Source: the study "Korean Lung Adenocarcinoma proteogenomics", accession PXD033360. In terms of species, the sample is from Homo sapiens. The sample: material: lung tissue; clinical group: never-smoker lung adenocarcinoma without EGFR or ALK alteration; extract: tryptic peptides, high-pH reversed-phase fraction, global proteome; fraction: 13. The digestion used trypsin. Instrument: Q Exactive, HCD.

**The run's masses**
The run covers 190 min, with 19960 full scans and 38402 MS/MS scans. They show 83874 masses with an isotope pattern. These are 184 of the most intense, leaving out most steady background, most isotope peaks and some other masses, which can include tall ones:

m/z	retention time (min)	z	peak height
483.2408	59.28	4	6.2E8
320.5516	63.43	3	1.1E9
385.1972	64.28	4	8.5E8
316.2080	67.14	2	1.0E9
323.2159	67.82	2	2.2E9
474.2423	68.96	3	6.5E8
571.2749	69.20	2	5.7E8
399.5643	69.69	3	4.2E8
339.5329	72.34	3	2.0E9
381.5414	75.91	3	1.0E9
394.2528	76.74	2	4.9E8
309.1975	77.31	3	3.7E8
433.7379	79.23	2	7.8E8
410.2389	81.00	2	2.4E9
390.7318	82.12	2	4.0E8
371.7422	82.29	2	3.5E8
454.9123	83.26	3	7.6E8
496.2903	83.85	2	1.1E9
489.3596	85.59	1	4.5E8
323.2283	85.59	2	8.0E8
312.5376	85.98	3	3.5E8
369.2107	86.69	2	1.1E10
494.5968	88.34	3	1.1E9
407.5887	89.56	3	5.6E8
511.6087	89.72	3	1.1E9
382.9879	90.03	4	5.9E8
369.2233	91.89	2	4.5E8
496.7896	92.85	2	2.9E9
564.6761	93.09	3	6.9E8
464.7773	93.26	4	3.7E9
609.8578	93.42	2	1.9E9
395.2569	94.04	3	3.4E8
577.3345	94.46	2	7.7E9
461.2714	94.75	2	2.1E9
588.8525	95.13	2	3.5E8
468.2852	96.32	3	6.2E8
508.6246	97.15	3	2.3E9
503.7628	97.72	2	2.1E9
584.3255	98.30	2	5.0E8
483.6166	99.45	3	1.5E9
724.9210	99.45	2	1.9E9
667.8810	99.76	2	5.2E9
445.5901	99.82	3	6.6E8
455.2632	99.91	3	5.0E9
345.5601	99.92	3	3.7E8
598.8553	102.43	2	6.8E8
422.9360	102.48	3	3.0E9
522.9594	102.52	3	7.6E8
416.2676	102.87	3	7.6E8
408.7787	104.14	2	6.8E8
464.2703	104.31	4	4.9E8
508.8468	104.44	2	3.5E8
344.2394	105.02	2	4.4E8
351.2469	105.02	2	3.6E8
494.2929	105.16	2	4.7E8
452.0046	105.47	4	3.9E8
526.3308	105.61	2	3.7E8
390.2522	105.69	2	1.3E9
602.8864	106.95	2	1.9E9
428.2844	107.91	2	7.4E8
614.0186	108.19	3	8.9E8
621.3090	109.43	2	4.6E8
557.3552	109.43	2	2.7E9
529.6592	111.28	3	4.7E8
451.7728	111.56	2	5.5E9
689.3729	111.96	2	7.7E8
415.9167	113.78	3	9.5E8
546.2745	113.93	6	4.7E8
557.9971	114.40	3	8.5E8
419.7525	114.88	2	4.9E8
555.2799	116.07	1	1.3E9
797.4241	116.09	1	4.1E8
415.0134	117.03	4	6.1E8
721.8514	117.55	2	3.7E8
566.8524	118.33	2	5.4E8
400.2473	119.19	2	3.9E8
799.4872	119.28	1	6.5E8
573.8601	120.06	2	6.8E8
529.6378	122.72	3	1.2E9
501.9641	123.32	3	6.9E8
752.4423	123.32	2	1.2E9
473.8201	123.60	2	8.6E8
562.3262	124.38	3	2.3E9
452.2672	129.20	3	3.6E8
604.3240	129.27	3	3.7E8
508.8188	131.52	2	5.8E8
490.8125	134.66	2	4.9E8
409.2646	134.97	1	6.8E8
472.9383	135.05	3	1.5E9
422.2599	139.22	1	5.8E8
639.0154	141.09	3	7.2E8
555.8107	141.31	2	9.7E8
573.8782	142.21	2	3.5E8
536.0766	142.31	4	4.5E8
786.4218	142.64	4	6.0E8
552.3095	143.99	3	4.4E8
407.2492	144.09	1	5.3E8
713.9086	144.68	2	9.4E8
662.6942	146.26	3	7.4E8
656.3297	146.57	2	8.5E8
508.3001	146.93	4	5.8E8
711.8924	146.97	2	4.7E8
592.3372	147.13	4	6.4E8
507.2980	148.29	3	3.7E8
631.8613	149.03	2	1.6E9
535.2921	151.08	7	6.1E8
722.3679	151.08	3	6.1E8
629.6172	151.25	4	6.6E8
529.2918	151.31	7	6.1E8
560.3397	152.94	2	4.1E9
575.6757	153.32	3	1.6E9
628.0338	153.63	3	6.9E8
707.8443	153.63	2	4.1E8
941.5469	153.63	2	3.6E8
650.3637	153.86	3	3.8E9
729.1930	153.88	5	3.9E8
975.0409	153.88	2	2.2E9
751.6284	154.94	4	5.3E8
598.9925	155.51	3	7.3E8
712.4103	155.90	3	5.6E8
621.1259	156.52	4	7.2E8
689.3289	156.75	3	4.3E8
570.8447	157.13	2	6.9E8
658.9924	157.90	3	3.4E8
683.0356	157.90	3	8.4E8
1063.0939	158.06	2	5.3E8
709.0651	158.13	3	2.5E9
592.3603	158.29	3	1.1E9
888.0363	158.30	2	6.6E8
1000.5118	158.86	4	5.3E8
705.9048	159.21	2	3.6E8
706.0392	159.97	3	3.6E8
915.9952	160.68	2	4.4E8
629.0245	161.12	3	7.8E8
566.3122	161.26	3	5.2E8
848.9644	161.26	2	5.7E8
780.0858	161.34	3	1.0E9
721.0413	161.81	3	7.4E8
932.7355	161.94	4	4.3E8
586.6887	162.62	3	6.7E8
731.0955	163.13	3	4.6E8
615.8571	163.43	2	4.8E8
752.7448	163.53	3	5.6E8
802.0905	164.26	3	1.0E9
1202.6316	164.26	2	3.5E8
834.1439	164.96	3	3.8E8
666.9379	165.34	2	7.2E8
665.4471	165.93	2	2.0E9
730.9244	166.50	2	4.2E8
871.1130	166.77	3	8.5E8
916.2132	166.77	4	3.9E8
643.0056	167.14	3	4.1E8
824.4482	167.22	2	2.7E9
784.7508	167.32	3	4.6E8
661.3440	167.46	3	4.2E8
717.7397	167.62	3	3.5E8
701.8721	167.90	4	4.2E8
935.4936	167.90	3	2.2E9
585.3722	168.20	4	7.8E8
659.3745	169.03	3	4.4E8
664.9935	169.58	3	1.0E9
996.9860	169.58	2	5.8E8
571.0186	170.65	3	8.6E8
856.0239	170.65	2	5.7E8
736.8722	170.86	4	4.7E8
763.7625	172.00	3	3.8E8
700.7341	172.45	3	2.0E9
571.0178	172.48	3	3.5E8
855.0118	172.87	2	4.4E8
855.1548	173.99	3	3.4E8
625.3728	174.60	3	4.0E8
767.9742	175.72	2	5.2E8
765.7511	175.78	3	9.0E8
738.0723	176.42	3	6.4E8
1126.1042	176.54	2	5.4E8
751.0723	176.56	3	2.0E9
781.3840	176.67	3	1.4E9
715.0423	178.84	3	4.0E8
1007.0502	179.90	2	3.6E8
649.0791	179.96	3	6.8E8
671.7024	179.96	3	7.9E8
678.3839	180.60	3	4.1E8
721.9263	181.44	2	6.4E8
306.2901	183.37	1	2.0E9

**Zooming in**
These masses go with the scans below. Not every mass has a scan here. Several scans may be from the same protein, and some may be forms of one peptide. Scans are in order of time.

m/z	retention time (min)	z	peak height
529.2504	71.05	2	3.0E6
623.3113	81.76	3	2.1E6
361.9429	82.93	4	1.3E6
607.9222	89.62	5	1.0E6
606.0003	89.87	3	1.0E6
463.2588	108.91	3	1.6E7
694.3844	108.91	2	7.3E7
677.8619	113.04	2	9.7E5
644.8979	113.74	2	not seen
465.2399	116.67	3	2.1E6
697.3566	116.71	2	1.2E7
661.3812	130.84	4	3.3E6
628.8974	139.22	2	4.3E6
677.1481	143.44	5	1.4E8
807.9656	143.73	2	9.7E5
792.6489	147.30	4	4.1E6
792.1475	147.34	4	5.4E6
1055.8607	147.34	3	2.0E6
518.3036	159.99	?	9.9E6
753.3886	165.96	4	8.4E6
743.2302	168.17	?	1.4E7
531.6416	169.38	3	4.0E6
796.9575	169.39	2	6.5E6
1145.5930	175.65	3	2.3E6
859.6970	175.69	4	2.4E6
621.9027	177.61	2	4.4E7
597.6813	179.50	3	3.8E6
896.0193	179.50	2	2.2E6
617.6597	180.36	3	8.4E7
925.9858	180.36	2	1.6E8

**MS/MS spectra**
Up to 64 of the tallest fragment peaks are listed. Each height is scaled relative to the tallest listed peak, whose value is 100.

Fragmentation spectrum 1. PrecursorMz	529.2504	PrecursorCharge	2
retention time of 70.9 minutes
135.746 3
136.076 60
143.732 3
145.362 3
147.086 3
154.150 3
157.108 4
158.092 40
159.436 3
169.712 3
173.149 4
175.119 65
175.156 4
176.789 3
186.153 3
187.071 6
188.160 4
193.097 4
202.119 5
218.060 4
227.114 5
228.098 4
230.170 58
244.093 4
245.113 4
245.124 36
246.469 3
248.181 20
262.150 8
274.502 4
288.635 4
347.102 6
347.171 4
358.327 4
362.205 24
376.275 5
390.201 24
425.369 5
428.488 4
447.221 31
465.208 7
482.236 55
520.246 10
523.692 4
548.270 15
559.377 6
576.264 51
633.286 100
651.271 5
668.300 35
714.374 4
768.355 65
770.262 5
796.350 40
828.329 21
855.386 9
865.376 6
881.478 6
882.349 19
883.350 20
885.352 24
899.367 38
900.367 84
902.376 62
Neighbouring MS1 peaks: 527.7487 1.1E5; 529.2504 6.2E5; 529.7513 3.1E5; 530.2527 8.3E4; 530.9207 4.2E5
Explained peaks: {"175.119": "y1", "262.150": "y2", "482.236": "y4", "668.300": "y6", "390.201": "b1", "447.221": "b2", "576.264": "b3", "633.286": "b4", "796.350": "b5", "157.108": "y1-H2O", "158.092": "y1-NH3", "245.124": "y2-NH3", "465.208": "y4-NH3", "651.271": "y6-NH3", "865.376": "b6-H2O", "362.205": "a1", "548.270": "a3", "768.355": "a5", "520.246": "p-H2O^2+", "187.071": "GE internal", "244.093": "GEG internal", "136.076": "imm Y", "230.170": "intact tag"}
Sequence: [TMT6plex]-C[Carbamidomethyl]GEGYSR (prob. 99%)
Source protein: Proteoglycan 4 (PRG4, Q92954)

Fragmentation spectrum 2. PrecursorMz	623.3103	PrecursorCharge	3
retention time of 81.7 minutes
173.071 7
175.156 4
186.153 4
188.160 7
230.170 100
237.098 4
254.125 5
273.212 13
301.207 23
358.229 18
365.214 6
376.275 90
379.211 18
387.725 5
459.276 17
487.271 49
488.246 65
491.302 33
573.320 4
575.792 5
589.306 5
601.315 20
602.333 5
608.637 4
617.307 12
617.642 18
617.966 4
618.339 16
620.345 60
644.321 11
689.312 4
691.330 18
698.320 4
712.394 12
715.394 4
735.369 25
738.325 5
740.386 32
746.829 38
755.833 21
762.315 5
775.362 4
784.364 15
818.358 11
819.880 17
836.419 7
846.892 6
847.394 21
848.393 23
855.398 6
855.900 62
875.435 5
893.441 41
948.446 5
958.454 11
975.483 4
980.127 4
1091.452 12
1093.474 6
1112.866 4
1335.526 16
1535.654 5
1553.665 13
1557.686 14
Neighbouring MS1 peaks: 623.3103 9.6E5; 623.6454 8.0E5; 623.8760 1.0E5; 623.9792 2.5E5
Explained peaks: {"376.275": "y1", "491.302": "y2", "620.345": "y3", "735.369": "y4", "836.419": "y5", "893.441": "y6", "691.330": "y9^2+", "784.364": "y11^2+", "301.207": "b1", "358.229": "b2", "487.271": "b3", "601.315": "b4", "379.211": "b5^2+", "975.483": "b6", "488.246": "b6^2+", "689.312": "b10^2+", "746.829": "b11^2+", "602.333": "y3-H2O", "875.435": "y6-H2O", "775.362": "y11-H2O^2+", "740.386": "b5-NH3", "958.454": "b6-NH3", "273.212": "a1", "459.276": "a3", "573.320": "a4", "617.307": "p-H2O^3+", "617.642": "p-NH3^3+", "230.170": "intact tag"}
Sequence: [TMT6plex]-AGENRW[Dioxidation]GTDEDK[TMT6plex] (prob. 90%)
Source protein: Annexin A3 (ANXA3, P12429)

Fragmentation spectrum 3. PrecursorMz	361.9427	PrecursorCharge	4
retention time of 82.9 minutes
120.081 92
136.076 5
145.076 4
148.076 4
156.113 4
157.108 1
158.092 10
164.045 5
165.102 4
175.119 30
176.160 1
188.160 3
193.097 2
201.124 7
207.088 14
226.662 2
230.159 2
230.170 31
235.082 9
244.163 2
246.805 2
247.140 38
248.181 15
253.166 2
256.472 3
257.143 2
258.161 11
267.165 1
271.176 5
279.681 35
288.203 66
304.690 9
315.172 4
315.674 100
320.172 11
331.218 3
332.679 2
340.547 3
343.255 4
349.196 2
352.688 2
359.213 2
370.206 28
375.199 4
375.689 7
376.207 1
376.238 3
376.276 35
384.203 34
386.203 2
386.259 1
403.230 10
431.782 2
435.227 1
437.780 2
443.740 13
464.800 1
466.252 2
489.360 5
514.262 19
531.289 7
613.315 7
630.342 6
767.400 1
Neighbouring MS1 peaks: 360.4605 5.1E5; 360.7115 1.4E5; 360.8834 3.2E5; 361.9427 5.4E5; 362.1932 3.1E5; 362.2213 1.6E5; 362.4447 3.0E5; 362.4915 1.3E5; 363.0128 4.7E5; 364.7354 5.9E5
Explained peaks: {"175.119": "y1", "288.203": "y2", "403.230": "y3", "531.289": "y4", "359.213": "b1", "258.161": "b2^2+", "630.342": "b3", "315.674": "b3^2+", "767.400": "b4", "384.203": "b4^2+", "256.472": "b4^3+", "157.108": "y1-H2O", "158.092": "y1-NH3", "271.176": "y2-NH3", "386.203": "y3-NH3", "514.262": "y4-NH3", "257.143": "y4-H2O^2+", "613.315": "b3-NH3", "375.199": "b4-H2O^2+", "375.689": "b4-NH3^2+", "331.218": "a1", "120.081": "imm F", "230.170": "intact tag"}
Sequence: [TMT6plex]-ERDHFQDLR (prob. 99%)
Source protein: Disks large homolog 5 (DLG5, Q8TDM6)

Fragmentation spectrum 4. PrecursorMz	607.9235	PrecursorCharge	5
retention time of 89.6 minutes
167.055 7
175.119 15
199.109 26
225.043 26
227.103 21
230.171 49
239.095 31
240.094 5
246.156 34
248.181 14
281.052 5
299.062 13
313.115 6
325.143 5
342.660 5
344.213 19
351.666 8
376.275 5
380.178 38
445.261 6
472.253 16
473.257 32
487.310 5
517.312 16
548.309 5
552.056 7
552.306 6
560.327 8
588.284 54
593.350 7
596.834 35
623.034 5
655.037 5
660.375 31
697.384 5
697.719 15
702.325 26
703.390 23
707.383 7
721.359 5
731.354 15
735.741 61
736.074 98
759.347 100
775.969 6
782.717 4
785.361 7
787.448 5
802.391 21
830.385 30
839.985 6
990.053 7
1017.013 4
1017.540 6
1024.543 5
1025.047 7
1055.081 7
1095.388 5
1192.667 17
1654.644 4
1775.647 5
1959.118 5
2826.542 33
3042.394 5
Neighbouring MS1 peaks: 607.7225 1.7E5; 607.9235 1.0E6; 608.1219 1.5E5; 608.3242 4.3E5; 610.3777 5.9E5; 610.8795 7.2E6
Explained peaks: {"175.119": "y1", "246.156": "y2", "472.253": "y4", "548.309": "y7^2+", "1192.667": "y8", "596.834": "y8^2+", "517.312": "y9^3+", "839.985": "y10^2+", "560.327": "y10^3+", "593.350": "y11^3+", "990.053": "y13^2+", "660.375": "y13^3+", "703.390": "y14^3+", "735.741": "y15^3+", "344.213": "b1", "473.257": "b2", "588.284": "b3", "702.325": "b4", "759.347": "b5", "830.385": "b6", "445.261": "a2", "731.354": "a5", "802.391": "a6", "199.109": "PE-CO internal", "227.103": "PE internal", "487.310": "EK[TMT6plex] internal", "230.171": "intact tag", "736.074": "y15^3+ isotope"}
Sequence: [TMT6plex]-NEDNGAPENSVEK[TMT6plex]PHEK[TMT6plex]PEAR with an M+1 precursor (prob. 99%)
Source protein: La-related protein 4 (LARP4, Q71RC2)

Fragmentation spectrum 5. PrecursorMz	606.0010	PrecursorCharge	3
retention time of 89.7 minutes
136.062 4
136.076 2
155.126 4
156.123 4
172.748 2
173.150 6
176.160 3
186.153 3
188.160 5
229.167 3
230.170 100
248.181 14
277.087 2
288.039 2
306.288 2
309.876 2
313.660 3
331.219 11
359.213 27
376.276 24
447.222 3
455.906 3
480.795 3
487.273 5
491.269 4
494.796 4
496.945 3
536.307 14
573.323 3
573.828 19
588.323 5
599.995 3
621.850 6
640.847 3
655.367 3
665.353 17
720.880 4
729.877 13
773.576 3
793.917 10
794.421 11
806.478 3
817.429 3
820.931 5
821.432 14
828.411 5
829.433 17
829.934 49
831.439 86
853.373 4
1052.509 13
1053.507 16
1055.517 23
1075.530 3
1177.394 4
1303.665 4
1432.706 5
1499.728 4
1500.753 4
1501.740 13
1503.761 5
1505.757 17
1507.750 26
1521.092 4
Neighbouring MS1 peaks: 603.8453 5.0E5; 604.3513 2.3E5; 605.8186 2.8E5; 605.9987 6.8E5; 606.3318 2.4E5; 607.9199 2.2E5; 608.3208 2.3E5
Explained peaks: {"376.276": "y1", "536.307": "y2", "665.353": "y3", "828.411": "y4", "621.850": "y6^2+", "359.213": "b1", "487.273": "b2", "494.796": "b5^2+", "640.847": "b7^2+", "720.880": "y8-NH3^2+", "331.219": "a1", "599.995": "p-H2O^3+", "136.076": "imm Y", "230.170": "intact tag"}
Sequence: [TMT6plex]-EQSGK[TMT6plex]YEC[Carbamidomethyl]K[TMT6plex] (prob. 95%)
Source protein: Limbic system-associated membrane protein (LSAMP, Q13449)

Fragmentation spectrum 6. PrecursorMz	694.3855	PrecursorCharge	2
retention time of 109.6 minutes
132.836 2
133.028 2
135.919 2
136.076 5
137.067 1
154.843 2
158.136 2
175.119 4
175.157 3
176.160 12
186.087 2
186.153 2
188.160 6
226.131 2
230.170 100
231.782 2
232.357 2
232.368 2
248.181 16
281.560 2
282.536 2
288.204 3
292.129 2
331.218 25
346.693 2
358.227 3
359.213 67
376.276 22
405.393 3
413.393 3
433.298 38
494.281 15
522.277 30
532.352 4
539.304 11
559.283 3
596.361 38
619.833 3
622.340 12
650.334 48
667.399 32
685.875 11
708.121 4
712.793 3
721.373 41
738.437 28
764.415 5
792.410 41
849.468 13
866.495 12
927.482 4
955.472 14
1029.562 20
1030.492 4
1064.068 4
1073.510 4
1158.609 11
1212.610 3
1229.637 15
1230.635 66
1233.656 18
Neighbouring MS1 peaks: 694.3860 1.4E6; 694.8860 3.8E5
Explained peaks: {"376.276": "y1", "433.298": "y2", "596.361": "y3", "667.399": "y4", "738.437": "y5", "866.495": "y6", "1029.562": "y7", "359.213": "b1", "522.277": "b2", "650.334": "b3", "721.373": "b4", "792.410": "b5", "955.472": "b6", "849.468": "y6-NH3", "331.218": "a1", "494.281": "a2", "622.340": "a3", "764.415": "a5", "927.482": "a6", "685.875": "p-NH3^2+", "292.129": "YQ internal", "136.076": "imm Y", "230.170": "intact tag"}
Sequence: [TMT6plex]-EYQAAYGK[TMT6plex] (prob. 99%)
Source protein: Annexin A3 (ANXA3, P12429)

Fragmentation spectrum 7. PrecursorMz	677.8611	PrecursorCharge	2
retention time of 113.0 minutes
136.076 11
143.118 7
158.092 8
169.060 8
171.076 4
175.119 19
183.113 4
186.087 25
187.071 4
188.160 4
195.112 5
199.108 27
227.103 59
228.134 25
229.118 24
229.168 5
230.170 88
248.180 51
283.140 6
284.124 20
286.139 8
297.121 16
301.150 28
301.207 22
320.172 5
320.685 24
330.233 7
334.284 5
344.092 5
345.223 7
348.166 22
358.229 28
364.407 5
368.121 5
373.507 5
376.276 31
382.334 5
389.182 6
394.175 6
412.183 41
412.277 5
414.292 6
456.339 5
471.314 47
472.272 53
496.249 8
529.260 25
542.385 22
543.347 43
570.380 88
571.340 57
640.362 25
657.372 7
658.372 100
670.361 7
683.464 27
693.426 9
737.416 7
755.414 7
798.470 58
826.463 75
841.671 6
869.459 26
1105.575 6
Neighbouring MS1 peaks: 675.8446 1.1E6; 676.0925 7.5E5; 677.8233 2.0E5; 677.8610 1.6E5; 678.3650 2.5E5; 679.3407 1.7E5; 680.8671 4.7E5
Explained peaks: {"529.260": "y5", "358.229": "b1", "472.272": "b2", "571.340": "b3", "658.372": "b4", "826.463": "b6", "228.134": "y2-H2O", "229.118": "y2-NH3", "286.139": "y3-NH3", "640.362": "b4-H2O", "737.416": "b5-H2O", "330.233": "a1", "543.347": "a3", "798.470": "a6", "283.140": "NVS-H2O internal", "284.124": "PEG internal", "301.150": "NVS internal", "412.183": "PEGQ internal", "230.170": "intact tag"}
Sequence: [TMT6plex]-QNVSPAPEGQV (prob. 85%)
Source protein: FHF complex subunit HOOK-interacting protein 2B (FHIP2B, Q86V87)

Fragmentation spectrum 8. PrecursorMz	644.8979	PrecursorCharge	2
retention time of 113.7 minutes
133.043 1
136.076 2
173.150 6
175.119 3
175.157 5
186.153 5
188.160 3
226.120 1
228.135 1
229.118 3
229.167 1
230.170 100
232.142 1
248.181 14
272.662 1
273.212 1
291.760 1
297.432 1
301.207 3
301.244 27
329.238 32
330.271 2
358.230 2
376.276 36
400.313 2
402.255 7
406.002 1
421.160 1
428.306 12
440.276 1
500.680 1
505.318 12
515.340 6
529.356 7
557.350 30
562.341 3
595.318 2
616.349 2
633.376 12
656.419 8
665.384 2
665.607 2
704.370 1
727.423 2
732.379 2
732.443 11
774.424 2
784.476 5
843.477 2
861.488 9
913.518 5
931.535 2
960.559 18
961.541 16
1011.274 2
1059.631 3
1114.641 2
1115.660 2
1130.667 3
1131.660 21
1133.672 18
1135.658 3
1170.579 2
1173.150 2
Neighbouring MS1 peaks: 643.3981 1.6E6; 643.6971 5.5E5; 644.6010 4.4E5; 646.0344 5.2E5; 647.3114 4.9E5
Explained peaks: {"376.276": "y1", "505.318": "y2", "732.443": "y4", "861.488": "y5", "960.559": "y6", "329.238": "b1", "428.306": "b2", "557.350": "b3", "784.476": "b5", "913.518": "b6", "843.477": "y5-H2O", "301.244": "a1", "400.313": "a2", "529.356": "a3", "228.135": "LN internal", "229.118": "VE internal", "230.170": "intact tag"}
Sequence: [TMT6plex]-VVELNEK[TMT6plex] (prob. 30%); [TMT6plex]-VVEINEK[TMT6plex] (prob. 30%)
The I/L forms fit the peaks equally well.
Source protein: Ubiquitin carboxyl-terminal hydrolase CYLD (CYLD, Q9NQC7) (or a close relative), if the peptide is right

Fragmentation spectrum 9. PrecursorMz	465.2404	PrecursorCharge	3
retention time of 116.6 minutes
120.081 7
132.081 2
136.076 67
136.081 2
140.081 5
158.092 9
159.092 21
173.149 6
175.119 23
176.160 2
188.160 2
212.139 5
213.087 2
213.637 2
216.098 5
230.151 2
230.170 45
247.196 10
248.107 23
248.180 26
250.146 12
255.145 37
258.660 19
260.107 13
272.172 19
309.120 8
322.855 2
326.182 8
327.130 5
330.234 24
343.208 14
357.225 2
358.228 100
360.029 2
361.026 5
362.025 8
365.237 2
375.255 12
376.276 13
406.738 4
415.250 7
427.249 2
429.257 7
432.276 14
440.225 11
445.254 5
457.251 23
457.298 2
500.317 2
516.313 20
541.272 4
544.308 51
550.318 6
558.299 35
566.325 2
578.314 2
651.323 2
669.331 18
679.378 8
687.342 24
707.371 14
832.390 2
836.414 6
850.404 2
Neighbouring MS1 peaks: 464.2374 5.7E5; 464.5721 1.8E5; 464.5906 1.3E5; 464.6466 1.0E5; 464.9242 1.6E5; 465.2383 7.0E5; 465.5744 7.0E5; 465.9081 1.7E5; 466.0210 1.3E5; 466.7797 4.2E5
Explained peaks: {"175.119": "y1", "272.172": "y2", "343.208": "y3", "457.251": "y4", "558.299": "y5", "687.342": "y6", "850.404": "y7", "358.228": "b1", "544.308": "b2", "707.371": "b3", "836.414": "b4", "158.092": "y1-NH3", "255.145": "y2-NH3", "326.182": "y3-NH3", "440.225": "y4-NH3", "541.272": "y5-NH3", "669.331": "y6-H2O", "832.390": "y7-H2O", "330.234": "a1", "516.313": "a2", "679.378": "a3", "216.098": "TN internal", "136.076": "imm Y", "159.092": "imm W", "230.170": "intact tag"}
Sequence: [TMT6plex]-QWYETNAPR (prob. 99%)
Source protein: Keratin, type I cytoskeletal 20 (KRT20, P35900) (or a close relative)

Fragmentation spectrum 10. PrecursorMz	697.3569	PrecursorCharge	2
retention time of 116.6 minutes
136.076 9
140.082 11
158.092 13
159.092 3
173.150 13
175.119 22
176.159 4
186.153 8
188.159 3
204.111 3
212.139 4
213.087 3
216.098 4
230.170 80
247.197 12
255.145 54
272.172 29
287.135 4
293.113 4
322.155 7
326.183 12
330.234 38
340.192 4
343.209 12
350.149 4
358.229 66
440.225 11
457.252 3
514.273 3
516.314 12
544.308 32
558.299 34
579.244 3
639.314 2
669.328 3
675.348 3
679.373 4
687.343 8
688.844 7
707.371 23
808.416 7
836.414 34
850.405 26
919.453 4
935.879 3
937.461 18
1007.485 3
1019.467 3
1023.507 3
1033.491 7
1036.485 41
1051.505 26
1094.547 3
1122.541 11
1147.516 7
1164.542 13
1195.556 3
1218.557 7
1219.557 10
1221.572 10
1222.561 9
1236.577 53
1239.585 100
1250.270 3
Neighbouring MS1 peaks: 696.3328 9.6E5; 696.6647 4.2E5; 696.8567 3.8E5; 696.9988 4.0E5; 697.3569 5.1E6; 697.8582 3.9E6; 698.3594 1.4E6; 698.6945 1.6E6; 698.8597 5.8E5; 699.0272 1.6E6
The same neutral mass as scan 9, in a different charge state and at about the same time. The peaks in common include scan 9's b4, y1, y2, y3, y4, y5, y6 and y7.
Explained peaks: {"175.119": "y1", "272.172": "y2", "343.209": "y3", "457.252": "y4", "558.299": "y5", "687.343": "y6", "850.405": "y7", "1036.485": "y8", "358.229": "b1", "544.308": "b2", "707.371": "b3", "836.414": "b4", "937.461": "b5", "1051.505": "b6", "1122.541": "b7", "158.092": "y1-NH3", "255.145": "y2-NH3", "326.183": "y3-NH3", "440.225": "y4-NH3", "669.328": "y6-H2O", "1019.467": "y8-NH3", "919.453": "b5-H2O", "1033.491": "b6-H2O", "330.234": "a1", "516.314": "a2", "679.373": "a3", "808.416": "a4", "1023.507": "a6", "1094.547": "a7", "688.844": "p-NH3^2+", "216.098": "TN internal", "287.135": "TNA internal", "293.113": "YE internal", "322.155": "WY-CO internal", "350.149": "WY internal", "136.076": "imm Y", "159.092": "imm W", "230.170": "intact tag"}
Sequence: [TMT6plex]-QWYETNAPR (prob. 99%)
Source protein: Keratin, type I cytoskeletal 20 (KRT20, P35900) (or a close relative)

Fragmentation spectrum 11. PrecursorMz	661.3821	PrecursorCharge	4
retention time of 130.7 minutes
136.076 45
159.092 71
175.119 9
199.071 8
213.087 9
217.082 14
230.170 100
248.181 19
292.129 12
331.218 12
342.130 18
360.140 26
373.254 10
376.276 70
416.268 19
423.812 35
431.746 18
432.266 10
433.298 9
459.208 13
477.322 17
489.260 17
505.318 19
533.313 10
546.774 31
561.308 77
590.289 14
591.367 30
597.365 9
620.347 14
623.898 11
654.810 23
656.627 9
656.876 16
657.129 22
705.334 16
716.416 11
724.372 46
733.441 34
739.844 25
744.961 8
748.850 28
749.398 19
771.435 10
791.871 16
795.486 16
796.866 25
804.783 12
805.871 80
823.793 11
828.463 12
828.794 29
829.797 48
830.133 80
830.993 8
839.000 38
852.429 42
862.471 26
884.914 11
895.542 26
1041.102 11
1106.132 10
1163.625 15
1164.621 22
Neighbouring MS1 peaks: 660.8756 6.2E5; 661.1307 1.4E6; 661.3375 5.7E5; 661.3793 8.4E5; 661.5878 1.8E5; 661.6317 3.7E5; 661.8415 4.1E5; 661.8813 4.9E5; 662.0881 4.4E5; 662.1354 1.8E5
Explained peaks: {"376.276": "y1", "423.812": "y3^2+", "373.254": "y5^3+", "623.898": "y6^2+", "416.268": "y6^3+", "744.961": "y8^2+", "795.486": "y9^2+", "839.000": "y10^2+", "895.542": "y11^2+", "597.365": "y11^3+", "1041.102": "y13^2+", "331.218": "b1", "432.266": "b2", "561.308": "b3", "724.372": "b4", "852.429": "b5", "533.313": "a3", "656.627": "p-H2O^4+", "656.876": "p-NH3^4+", "136.076": "imm Y", "230.170": "intact tag", "657.129": "p-NH3^4+ isotope"}
Sequence: [TMT6plex]-TTEYQLSTLEERDIK[TMT6plex]K[TMT6plex] with an M+1 precursor (prob. 99%)
Source protein: Keratin, type I cytoskeletal 20 (KRT20, P35900) (or a close relative)

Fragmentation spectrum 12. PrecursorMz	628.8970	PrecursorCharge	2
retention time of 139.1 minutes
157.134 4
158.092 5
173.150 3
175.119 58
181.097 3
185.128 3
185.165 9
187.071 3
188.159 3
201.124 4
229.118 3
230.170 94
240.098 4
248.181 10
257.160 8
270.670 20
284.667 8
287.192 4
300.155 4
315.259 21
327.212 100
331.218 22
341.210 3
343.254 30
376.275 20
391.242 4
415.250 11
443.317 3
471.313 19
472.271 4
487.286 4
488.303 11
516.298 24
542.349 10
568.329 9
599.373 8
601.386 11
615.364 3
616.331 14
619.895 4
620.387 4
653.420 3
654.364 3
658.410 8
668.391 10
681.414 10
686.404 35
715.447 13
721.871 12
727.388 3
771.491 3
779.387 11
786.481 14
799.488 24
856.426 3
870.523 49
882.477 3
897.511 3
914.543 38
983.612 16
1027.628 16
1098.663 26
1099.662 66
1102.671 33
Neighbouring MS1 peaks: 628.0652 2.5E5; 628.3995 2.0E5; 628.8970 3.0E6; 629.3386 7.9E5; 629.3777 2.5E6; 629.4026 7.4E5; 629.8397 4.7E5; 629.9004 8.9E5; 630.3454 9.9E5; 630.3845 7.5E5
Explained peaks: {"175.119": "y1", "715.447": "y7", "786.481": "y8", "914.543": "y9", "343.254": "b1", "471.313": "b2", "542.349": "b3", "599.373": "b4", "686.404": "b5", "799.488": "b6", "870.523": "b7", "983.612": "b8", "158.092": "y1-NH3", "257.160": "y2-NH3", "897.511": "y9-NH3", "668.391": "b5-H2O", "315.259": "a1", "443.317": "a2", "658.410": "a5", "771.491": "a6", "619.895": "p-H2O^2+", "620.387": "p-NH3^2+", "230.170": "intact tag"}
Sequence: [TMT6plex]-LQAGSIAIVR (prob. 99%)
Source protein: Mixed lineage kinase domain-like protein (MLKL, Q8NB16)

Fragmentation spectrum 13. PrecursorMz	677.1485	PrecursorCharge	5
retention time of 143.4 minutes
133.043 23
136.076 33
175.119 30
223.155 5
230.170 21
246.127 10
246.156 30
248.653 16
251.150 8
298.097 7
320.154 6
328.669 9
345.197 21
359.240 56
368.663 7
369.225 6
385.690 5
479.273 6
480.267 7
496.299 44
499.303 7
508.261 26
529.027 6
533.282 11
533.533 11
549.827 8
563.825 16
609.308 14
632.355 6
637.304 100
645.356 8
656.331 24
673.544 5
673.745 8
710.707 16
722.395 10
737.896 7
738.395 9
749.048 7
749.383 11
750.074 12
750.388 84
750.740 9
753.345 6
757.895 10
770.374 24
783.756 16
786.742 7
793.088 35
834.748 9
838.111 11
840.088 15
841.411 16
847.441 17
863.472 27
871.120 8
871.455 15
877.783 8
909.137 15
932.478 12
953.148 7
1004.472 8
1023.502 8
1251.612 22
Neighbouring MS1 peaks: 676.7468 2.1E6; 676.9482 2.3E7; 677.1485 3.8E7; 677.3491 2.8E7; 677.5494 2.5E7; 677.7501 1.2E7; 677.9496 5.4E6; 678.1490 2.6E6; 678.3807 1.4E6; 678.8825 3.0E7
Explained peaks: no ion series assigned
Sequence: not identified

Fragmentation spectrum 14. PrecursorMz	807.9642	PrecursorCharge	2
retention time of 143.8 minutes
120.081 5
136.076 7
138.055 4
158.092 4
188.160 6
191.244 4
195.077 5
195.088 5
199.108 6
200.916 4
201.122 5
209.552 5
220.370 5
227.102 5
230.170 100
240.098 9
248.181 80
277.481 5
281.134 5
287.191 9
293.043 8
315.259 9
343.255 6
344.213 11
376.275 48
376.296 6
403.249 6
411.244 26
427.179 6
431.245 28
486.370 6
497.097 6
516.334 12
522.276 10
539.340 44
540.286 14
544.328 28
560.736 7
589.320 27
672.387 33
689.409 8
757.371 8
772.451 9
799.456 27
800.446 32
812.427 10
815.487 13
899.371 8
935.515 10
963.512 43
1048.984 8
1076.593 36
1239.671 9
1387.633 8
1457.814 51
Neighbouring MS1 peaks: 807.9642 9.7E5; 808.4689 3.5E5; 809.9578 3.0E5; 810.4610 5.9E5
Explained peaks: {"376.275": "y1", "539.340": "y2", "815.487": "y4", "287.191": "b1", "344.213": "b2", "431.245": "b3", "544.328": "b4", "672.387": "b5", "800.446": "b6", "963.512": "b7", "1076.593": "b8", "403.249": "a3", "516.334": "a4", "772.451": "a6", "935.515": "a7", "799.456": "p-NH3^2+", "201.122": "SI internal", "136.076": "imm Y", "230.170": "intact tag"}
Sequence: [TMT6plex]-GGSIQQYIYK[TMT6plex] (prob. 99%)
Source protein: Proteoglycan 4 (PRG4, Q92954)

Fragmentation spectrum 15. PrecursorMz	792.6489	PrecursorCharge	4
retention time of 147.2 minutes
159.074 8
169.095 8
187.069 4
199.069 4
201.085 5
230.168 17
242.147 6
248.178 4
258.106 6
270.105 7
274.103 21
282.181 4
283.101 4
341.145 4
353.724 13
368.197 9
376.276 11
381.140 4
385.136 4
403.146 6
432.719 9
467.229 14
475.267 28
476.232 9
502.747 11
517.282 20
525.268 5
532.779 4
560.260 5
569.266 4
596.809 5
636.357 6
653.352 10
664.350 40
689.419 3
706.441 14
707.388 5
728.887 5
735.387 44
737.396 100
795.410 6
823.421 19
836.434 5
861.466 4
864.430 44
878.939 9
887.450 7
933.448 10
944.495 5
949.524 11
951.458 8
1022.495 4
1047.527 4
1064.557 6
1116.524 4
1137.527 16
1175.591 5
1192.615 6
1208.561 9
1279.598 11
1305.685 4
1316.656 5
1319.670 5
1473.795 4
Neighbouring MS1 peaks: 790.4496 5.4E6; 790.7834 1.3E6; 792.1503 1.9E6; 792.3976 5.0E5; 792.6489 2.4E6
Explained peaks: {"376.276": "y1", "706.441": "y4", "353.724": "y4^2+", "949.524": "y7", "475.267": "y7^2+", "1064.557": "y8", "532.779": "y8^2+", "1192.615": "y9", "596.809": "y9^2+", "1305.685": "y10", "653.352": "y10^2+", "1473.795": "y12", "737.396": "y12^2+", "823.421": "y14^2+", "887.450": "y15^2+", "517.282": "b3", "664.350": "b4", "735.387": "b5", "864.430": "b6", "951.458": "b7", "1022.495": "b8", "1137.527": "b9", "1208.561": "b10", "1279.598": "b11", "689.419": "y4-NH3", "861.466": "y6-NH3", "1047.527": "y8-NH3", "1175.591": "y9-NH3", "728.887": "y12-NH3^2+", "878.939": "y15-NH3^2+", "933.448": "b7-H2O", "636.357": "a4", "707.388": "a5", "836.434": "a6", "201.085": "AE internal", "274.103": "SAD internal", "282.181": "PAL internal", "341.145": "GDPA internal", "403.146": "ESAD internal", "525.268": "PALQD internal"}
Sequence: [TMT6plex]-GTEFAESADAALQGDPALQDAGDSSRK[TMT6plex] with an M+2 precursor (prob. 99%)
Source protein: Glycophorin-C (GYPC, P04921)

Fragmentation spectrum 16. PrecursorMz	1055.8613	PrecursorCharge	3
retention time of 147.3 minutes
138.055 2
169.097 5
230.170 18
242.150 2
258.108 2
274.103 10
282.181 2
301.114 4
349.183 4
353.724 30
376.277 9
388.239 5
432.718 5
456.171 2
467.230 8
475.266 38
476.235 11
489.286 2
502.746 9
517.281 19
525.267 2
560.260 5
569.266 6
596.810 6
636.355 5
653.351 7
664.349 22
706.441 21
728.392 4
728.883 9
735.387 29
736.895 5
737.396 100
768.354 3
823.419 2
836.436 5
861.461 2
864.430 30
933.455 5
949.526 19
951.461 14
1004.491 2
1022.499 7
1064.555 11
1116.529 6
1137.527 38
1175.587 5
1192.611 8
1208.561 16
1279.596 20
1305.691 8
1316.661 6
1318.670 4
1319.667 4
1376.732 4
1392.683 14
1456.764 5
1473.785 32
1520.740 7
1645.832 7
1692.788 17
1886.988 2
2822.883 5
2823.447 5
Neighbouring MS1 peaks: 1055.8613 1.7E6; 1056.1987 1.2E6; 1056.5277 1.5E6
Explained peaks: {"376.277": "y1", "706.441": "y4", "353.724": "y4^2+", "949.526": "y7", "475.266": "y7^2+", "1064.555": "y8", "1192.611": "y9", "596.810": "y9^2+", "1305.691": "y10", "653.351": "y10^2+", "1376.732": "y11", "1473.785": "y12", "737.396": "y12^2+", "1645.832": "y14", "823.419": "y14^2+", "1886.988": "y16", "388.239": "b2", "517.281": "b3", "664.349": "b4", "735.387": "b5", "864.430": "b6", "951.461": "b7", "1022.499": "b8", "1137.527": "b9", "1208.561": "b10", "1279.596": "b11", "1392.683": "b12", "1520.740": "b13", "1692.788": "b15", "861.461": "y6-NH3", "1175.587": "y9-NH3", "1456.764": "y12-NH3", "728.392": "y12-H2O^2+", "728.883": "y12-NH3^2+", "933.455": "b7-H2O", "1004.491": "b8-H2O", "489.286": "a3", "636.355": "a4", "836.436": "a6", "169.097": "PA internal", "242.150": "LQ internal", "258.108": "ADA internal", "274.103": "SAD internal", "282.181": "PAL internal", "301.114": "QGD internal", "525.267": "PALQD internal", "230.170": "intact tag"}
Sequence: [TMT6plex]-GTEFAESADAALQGDPALQDAGDSSRK[TMT6plex] (prob. 99%)
Source protein: Glycophorin-C (GYPC, P04921)

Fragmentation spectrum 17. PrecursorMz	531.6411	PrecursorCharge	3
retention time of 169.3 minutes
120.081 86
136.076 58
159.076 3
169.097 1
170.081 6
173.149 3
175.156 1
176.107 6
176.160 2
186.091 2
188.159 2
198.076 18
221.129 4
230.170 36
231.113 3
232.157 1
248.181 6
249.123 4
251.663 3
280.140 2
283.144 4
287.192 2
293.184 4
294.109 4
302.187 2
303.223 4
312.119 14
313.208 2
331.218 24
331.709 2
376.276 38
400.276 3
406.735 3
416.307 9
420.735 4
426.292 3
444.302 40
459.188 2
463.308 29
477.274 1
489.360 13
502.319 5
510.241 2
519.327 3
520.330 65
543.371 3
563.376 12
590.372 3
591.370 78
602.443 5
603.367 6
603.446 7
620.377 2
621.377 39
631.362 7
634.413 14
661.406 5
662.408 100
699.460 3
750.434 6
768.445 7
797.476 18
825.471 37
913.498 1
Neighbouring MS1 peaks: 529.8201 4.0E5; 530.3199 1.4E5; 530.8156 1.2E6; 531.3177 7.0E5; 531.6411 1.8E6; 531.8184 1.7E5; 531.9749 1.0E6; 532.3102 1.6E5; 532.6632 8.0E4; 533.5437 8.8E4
Explained peaks: {"376.276": "y1", "463.308": "y2", "232.157": "y2^2+", "520.330": "y3", "621.377": "y4", "768.445": "y5", "331.218": "b1", "444.302": "b2", "591.370": "b3", "662.408": "b4", "825.471": "b5", "502.319": "y3-H2O", "251.663": "y3-H2O^2+", "603.367": "y4-H2O", "302.187": "y4-H2O^2+", "750.434": "y5-H2O", "913.498": "y6-H2O", "426.292": "b2-H2O", "303.223": "a1", "416.307": "a2", "563.376": "a3", "634.413": "a4", "797.476": "a5", "159.076": "TG internal", "221.129": "FT-CO internal", "231.113": "FT-H2O internal", "249.123": "FT internal", "120.081": "imm F", "136.076": "imm Y", "230.170": "intact tag"}
Sequence: [TMT6plex]-TIFAYFTGSK[TMT6plex] (prob. 99%)
Source protein: Thioredoxin domain-containing protein 17 (TXNDC17, Q9BRA2)

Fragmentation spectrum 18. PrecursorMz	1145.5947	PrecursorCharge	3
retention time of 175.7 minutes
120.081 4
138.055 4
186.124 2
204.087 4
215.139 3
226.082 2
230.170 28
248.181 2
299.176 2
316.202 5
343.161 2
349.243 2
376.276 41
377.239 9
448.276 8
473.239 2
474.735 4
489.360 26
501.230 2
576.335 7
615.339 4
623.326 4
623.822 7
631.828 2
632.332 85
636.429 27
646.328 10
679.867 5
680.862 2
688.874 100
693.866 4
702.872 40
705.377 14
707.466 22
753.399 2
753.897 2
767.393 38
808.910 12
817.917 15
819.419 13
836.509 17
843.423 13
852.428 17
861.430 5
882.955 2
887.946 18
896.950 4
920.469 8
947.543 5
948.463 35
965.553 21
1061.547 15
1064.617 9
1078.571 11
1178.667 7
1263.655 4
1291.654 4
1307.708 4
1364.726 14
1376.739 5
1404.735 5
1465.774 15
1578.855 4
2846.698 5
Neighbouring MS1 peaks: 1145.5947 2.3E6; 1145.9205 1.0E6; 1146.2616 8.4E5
Explained peaks: {"376.276": "y1", "489.360": "y2", "636.429": "y3", "707.466": "y4", "836.509": "y5", "965.553": "y6", "1064.617": "y7", "1178.667": "y8", "1307.708": "y9", "1364.726": "y10", "1465.774": "y11", "1578.855": "y12", "377.239": "b1", "448.276": "b2", "576.335": "b3", "705.377": "b4", "819.419": "b5", "948.463": "b6", "1061.547": "b7", "947.543": "y6-H2O", "1291.654": "b9-CH4SO", "1404.735": "b10-CH4SO", "349.243": "a1", "920.469": "a6", "343.161": "ENV internal", "120.081": "imm F", "230.170": "intact tag"}
Sequence: [TMT6plex]-FAQENELM[Oxidation]FLETSALTGENVEEAFLK[TMT6plex] (prob. 90%)
Source protein: Ras-related protein Rab-4B (RAB4B, P61018)

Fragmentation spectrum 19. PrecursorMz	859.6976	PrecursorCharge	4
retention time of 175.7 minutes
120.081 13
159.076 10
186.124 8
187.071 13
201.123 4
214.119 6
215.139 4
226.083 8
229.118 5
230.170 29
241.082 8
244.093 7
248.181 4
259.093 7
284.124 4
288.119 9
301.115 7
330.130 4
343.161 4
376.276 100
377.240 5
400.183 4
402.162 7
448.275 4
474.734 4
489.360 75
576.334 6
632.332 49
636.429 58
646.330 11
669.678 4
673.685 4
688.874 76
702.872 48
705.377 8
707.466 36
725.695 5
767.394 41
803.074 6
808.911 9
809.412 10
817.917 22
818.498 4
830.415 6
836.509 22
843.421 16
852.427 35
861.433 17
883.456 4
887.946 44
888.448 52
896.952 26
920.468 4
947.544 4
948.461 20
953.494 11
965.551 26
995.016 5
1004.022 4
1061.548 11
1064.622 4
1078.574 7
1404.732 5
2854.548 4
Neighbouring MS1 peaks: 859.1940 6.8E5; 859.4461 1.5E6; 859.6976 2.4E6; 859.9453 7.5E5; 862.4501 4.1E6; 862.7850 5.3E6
Explained peaks: {"376.276": "y1", "489.360": "y2", "636.429": "y3", "707.466": "y4", "836.509": "y5", "965.551": "y6", "1064.622": "y7", "377.240": "b1", "448.275": "b2", "576.334": "b3", "705.377": "b4", "948.461": "b6", "1061.548": "b7", "818.498": "y5-H2O", "947.544": "y6-H2O", "1404.732": "b10-CH4SO", "920.468": "a6", "288.119": "TGE internal", "301.115": "GEN internal", "330.130": "EEA internal", "343.161": "ENV internal", "400.183": "GENV internal", "402.162": "TGEN internal", "120.081": "imm F", "230.170": "intact tag"}
Sequence: [TMT6plex]-FAQENELM[Oxidation]FLETSALTGENVEEAFLK[TMT6plex] with an M+1 precursor (prob. 85%)
Source protein: Ras-related protein Rab-4B (RAB4B, P61018)

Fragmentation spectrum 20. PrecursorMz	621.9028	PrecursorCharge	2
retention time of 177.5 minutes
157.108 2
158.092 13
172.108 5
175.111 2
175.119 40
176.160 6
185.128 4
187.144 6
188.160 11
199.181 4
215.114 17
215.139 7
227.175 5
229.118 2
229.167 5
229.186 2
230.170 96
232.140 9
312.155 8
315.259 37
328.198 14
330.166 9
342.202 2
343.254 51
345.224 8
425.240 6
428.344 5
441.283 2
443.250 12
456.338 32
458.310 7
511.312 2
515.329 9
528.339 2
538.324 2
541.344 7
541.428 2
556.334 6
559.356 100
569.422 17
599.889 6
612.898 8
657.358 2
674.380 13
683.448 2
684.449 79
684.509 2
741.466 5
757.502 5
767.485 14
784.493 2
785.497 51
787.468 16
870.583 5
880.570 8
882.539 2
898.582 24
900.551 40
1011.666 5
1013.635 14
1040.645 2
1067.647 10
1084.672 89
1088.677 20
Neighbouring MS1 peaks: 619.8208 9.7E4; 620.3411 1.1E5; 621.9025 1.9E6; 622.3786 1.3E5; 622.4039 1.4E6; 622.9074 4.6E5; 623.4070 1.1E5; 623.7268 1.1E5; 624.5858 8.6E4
Explained peaks: {"175.119": "y1", "232.140": "y2", "345.224": "y3", "458.310": "y4", "559.356": "y5", "674.380": "y6", "787.468": "y7", "900.551": "y8", "343.254": "b1", "456.338": "b2", "569.422": "b3", "684.449": "b4", "785.497": "b5", "898.582": "b6", "1011.666": "b7", "157.108": "y1-H2O", "158.092": "y1-NH3", "215.114": "y2-NH3", "328.198": "y3-NH3", "441.283": "y4-NH3", "541.344": "y5-H2O", "657.358": "y6-NH3", "882.539": "y8-H2O", "767.485": "b5-H2O", "880.570": "b6-H2O", "315.259": "a1", "428.344": "a2", "541.428": "a3", "757.502": "a5", "870.583": "a6", "612.898": "p-H2O^2+", "187.144": "TL-CO internal", "199.181": "LL-CO internal", "215.139": "TL internal", "227.175": "LL internal", "229.118": "LD internal", "312.155": "LDT-H2O internal", "330.166": "LDT internal", "342.202": "LLD internal", "443.250": "LLDT internal", "230.170": "intact tag"}
Sequence: [TMT6plex]-ILLDTLLGR (prob. 99%)
Source protein: Pulmonary surfactant-associated protein B (SFTPB, P07988)

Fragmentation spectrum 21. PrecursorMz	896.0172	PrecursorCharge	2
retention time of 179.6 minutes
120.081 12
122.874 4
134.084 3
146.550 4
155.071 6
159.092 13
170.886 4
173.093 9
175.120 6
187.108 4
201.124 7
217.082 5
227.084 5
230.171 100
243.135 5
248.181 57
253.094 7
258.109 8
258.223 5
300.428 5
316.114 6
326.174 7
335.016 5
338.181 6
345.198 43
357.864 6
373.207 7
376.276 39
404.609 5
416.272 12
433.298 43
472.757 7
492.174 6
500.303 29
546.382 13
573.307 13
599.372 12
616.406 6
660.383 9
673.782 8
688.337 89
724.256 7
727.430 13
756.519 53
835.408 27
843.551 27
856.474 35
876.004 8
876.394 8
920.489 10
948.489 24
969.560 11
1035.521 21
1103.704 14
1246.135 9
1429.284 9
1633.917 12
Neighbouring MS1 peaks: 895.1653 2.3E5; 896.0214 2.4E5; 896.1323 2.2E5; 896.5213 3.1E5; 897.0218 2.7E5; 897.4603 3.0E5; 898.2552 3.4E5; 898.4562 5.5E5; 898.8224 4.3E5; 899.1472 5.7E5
Explained peaks: {"376.276": "y1", "433.298": "y2", "546.382": "y3", "756.519": "y5", "843.551": "y6", "1103.704": "y8", "345.198": "b1", "573.307": "b3", "688.337": "b4", "835.408": "b5", "948.489": "b6", "1035.521": "b7", "416.272": "a2", "920.489": "a6", "201.124": "LS internal", "120.081": "imm F", "230.171": "intact tag"}
Sequence: [TMT6plex]-DVEDFLSPLLGK[TMT6plex] (prob. 99%)
Source protein: Large ribosomal subunit protein mL49 (MRPL49, Q13405)

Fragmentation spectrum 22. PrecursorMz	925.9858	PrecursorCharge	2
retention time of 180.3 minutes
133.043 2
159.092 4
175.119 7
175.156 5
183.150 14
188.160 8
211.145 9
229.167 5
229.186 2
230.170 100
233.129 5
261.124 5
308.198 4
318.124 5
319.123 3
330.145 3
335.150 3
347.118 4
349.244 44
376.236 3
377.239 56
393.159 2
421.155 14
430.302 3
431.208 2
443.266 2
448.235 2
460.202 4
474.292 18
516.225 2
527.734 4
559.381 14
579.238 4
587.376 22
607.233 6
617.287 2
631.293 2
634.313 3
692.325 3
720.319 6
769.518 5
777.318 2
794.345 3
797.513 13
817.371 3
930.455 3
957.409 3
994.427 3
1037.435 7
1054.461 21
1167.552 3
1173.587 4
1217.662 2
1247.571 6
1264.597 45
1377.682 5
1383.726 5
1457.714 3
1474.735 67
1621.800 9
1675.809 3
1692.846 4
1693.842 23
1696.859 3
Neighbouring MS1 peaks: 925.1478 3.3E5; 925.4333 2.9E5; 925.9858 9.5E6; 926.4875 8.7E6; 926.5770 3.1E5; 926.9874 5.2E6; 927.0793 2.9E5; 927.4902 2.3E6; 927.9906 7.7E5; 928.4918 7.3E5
Explained peaks: {"175.119": "y1", "335.150": "y2", "448.235": "y3", "634.313": "y4", "794.345": "y5", "957.409": "y6", "1054.461": "y7", "527.734": "y7^2+", "1167.552": "y8", "1264.597": "y9", "1377.682": "y10", "1474.735": "y11", "377.239": "b1", "474.292": "b2", "587.376": "b3", "797.513": "b5", "1217.662": "b8", "318.124": "y2-NH3", "431.208": "y3-NH3", "617.287": "y4-NH3", "777.318": "y5-NH3", "1037.435": "y7-NH3", "1247.571": "y9-NH3", "1457.714": "y11-NH3", "349.244": "a1", "559.381": "a3", "769.518": "a5", "183.150": "PI-CO internal", "211.145": "PI internal", "233.129": "PY-CO internal", "261.124": "PY internal", "308.198": "PIP internal", "319.123": "C[Carbamidomethyl]W-CO internal", "347.118": "C[Carbamidomethyl]W internal", "421.155": "PYC[Carbamidomethyl] internal", "460.202": "C[Carbamidomethyl]WL internal", "607.233": "PYC[Carbamidomethyl]W internal", "631.293": "PLPYC[Carbamidomethyl] internal", "720.319": "PYC[Carbamidomethyl]WL internal", "817.371": "PLPYC[Carbamidomethyl]W internal", "133.043": "imm C(cam)", "159.092": "imm W", "230.170": "intact tag"}
Sequence: [TMT6plex]-FPIPLPYC[Carbamidomethyl]WLC[Carbamidomethyl]R (prob. 99%)
Source protein: Pulmonary surfactant-associated protein B (SFTPB, P07988)

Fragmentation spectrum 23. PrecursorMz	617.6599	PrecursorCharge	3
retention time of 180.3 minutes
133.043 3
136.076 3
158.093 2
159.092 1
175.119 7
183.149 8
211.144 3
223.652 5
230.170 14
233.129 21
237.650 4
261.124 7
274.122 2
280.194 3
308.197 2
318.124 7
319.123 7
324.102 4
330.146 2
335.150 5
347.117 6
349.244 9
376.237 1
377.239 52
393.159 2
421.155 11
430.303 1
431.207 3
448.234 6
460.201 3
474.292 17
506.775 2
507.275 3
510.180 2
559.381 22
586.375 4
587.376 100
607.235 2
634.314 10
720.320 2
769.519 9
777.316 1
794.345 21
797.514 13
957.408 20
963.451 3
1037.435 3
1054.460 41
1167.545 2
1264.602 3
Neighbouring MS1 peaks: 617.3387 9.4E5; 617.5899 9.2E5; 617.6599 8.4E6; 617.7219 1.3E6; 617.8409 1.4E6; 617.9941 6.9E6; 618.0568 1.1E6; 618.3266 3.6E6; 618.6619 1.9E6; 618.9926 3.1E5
The same neutral mass as scan 22, at another charge and at about the same time. Recurring here: scan 22's y2, y3, y4, y5, y6, y7, y8 and y9.
Explained peaks: {"175.119": "y1", "335.150": "y2", "448.234": "y3", "634.314": "y4", "794.345": "y5", "957.408": "y6", "1054.460": "y7", "1167.545": "y8", "1264.602": "y9", "377.239": "b1", "474.292": "b2", "587.376": "b3", "797.514": "b5", "158.093": "y1-NH3", "318.124": "y2-NH3", "431.207": "y3-NH3", "777.316": "y5-NH3", "1037.435": "y7-NH3", "349.244": "a1", "559.381": "a3", "769.519": "a5", "183.149": "PI-CO internal", "211.144": "PI internal", "233.129": "PY-CO internal", "261.124": "PY internal", "274.122": "LC[Carbamidomethyl] internal", "308.197": "PIP internal", "319.123": "C[Carbamidomethyl]W-CO internal", "324.102": "YC[Carbamidomethyl] internal", "347.117": "C[Carbamidomethyl]W internal", "421.155": "PYC[Carbamidomethyl] internal", "460.201": "C[Carbamidomethyl]WL internal", "510.180": "YC[Carbamidomethyl]W internal", "607.235": "PYC[Carbamidomethyl]W internal", "720.320": "PYC[Carbamidomethyl]WL internal", "133.043": "imm C(cam)", "136.076": "imm Y", "159.092": "imm W", "230.170": "intact tag"}
Sequence: [TMT6plex]-FPIPLPYC[Carbamidomethyl]WLC[Carbamidomethyl]R (prob. 99%)
Source protein: Pulmonary surfactant-associated protein B (SFTPB, P07988)

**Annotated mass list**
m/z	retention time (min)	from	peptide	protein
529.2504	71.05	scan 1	[TMT6plex]-C[Carbamidomethyl]GEGYSR	PRG4
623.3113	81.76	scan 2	[TMT6plex]-AGENRW[Dioxidation]GTDEDK[TMT6plex]	ANXA3
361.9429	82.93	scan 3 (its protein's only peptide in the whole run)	[TMT6plex]-ERDHFQDLR	DLG5 (rests on one peptide)
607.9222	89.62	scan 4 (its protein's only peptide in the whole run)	[TMT6plex]-NEDNGAPENSVEK[TMT6plex]PHEK[TMT6plex]PEAR with an M+1 precursor	LARP4 (rests on one peptide)
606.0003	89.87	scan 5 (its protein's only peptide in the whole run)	[TMT6plex]-EQSGK[TMT6plex]YEC[Carbamidomethyl]K[TMT6plex]	LSAMP (rests on one peptide)
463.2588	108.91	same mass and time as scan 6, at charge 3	[TMT6plex]-EYQAAYGK[TMT6plex]	ANXA3
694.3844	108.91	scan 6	[TMT6plex]-EYQAAYGK[TMT6plex]	ANXA3
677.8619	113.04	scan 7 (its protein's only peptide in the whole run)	[TMT6plex]-QNVSPAPEGQV	FHIP2B (rests on one peptide)
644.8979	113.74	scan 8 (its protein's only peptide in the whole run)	[TMT6plex]-VVELNEK[TMT6plex] (only a guess)	CYLD (or a close relative), if the peptide is right (rests on one peptide)
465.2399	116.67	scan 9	[TMT6plex]-QWYETNAPR	KRT20 (or a close relative)
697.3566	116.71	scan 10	[TMT6plex]-QWYETNAPR	KRT20 (or a close relative)
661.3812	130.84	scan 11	[TMT6plex]-TTEYQLSTLEERDIK[TMT6plex]K[TMT6plex] with an M+1 precursor	KRT20 (or a close relative)
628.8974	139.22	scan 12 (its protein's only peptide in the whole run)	[TMT6plex]-LQAGSIAIVR	MLKL (rests on one peptide)
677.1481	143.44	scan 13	unknown	-
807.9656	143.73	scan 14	[TMT6plex]-GGSIQQYIYK[TMT6plex]	PRG4
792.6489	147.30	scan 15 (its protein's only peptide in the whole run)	[TMT6plex]-GTEFAESADAALQGDPALQDAGDSSRK[TMT6plex] with an M+2 precursor	GYPC (rests on one peptide)
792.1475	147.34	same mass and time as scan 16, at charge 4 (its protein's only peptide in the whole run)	[TMT6plex]-GTEFAESADAALQGDPALQDAGDSSRK[TMT6plex]	GYPC (rests on one peptide)
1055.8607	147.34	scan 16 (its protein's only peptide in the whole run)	[TMT6plex]-GTEFAESADAALQGDPALQDAGDSSRK[TMT6plex]	GYPC (rests on one peptide)
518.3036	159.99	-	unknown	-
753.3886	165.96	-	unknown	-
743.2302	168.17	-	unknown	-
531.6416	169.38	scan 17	[TMT6plex]-TIFAYFTGSK[TMT6plex]	TXNDC17
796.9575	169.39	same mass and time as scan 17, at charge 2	[TMT6plex]-TIFAYFTGSK[TMT6plex]	TXNDC17
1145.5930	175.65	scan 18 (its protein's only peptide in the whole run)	[TMT6plex]-FAQENELM[Oxidation]FLETSALTGENVEEAFLK[TMT6plex]	RAB4B (rests on one peptide)
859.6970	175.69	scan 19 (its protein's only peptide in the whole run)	[TMT6plex]-FAQENELM[Oxidation]FLETSALTGENVEEAFLK[TMT6plex] with an M+1 precursor	RAB4B (rests on one peptide)
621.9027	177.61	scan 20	[TMT6plex]-ILLDTLLGR	SFTPB
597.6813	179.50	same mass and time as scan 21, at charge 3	[TMT6plex]-DVEDFLSPLLGK[TMT6plex]	MRPL49
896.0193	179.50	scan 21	[TMT6plex]-DVEDFLSPLLGK[TMT6plex]	MRPL49
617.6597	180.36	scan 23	[TMT6plex]-FPIPLPYC[Carbamidomethyl]WLC[Carbamidomethyl]R	SFTPB
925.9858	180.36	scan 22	[TMT6plex]-FPIPLPYC[Carbamidomethyl]WLC[Carbamidomethyl]R	SFTPB

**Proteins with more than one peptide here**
- Scans 1 and 14: 2 peptides of Proteoglycan 4 (PRG4, Q92954). These scans cover residues 34-40 and 1265-1274 of its 1404 residues.
- Scans 2 and 6: 2 peptides of Annexin A3 (ANXA3, P12429). These scans cover residues 59-66 and 185-196 of its 323 residues.
- Scans 9, 10 and 11: 2 peptides of Keratin, type I cytoskeletal 20 (KRT20, P35900). These scans cover residues 104-112 and 381-396 of its 424 residues.
- Scans 20, 22 and 23: 2 peptides of Pulmonary surfactant-associated protein B (SFTPB, P07988). These scans cover residues 201-212 and 256-264 of its 381 residues.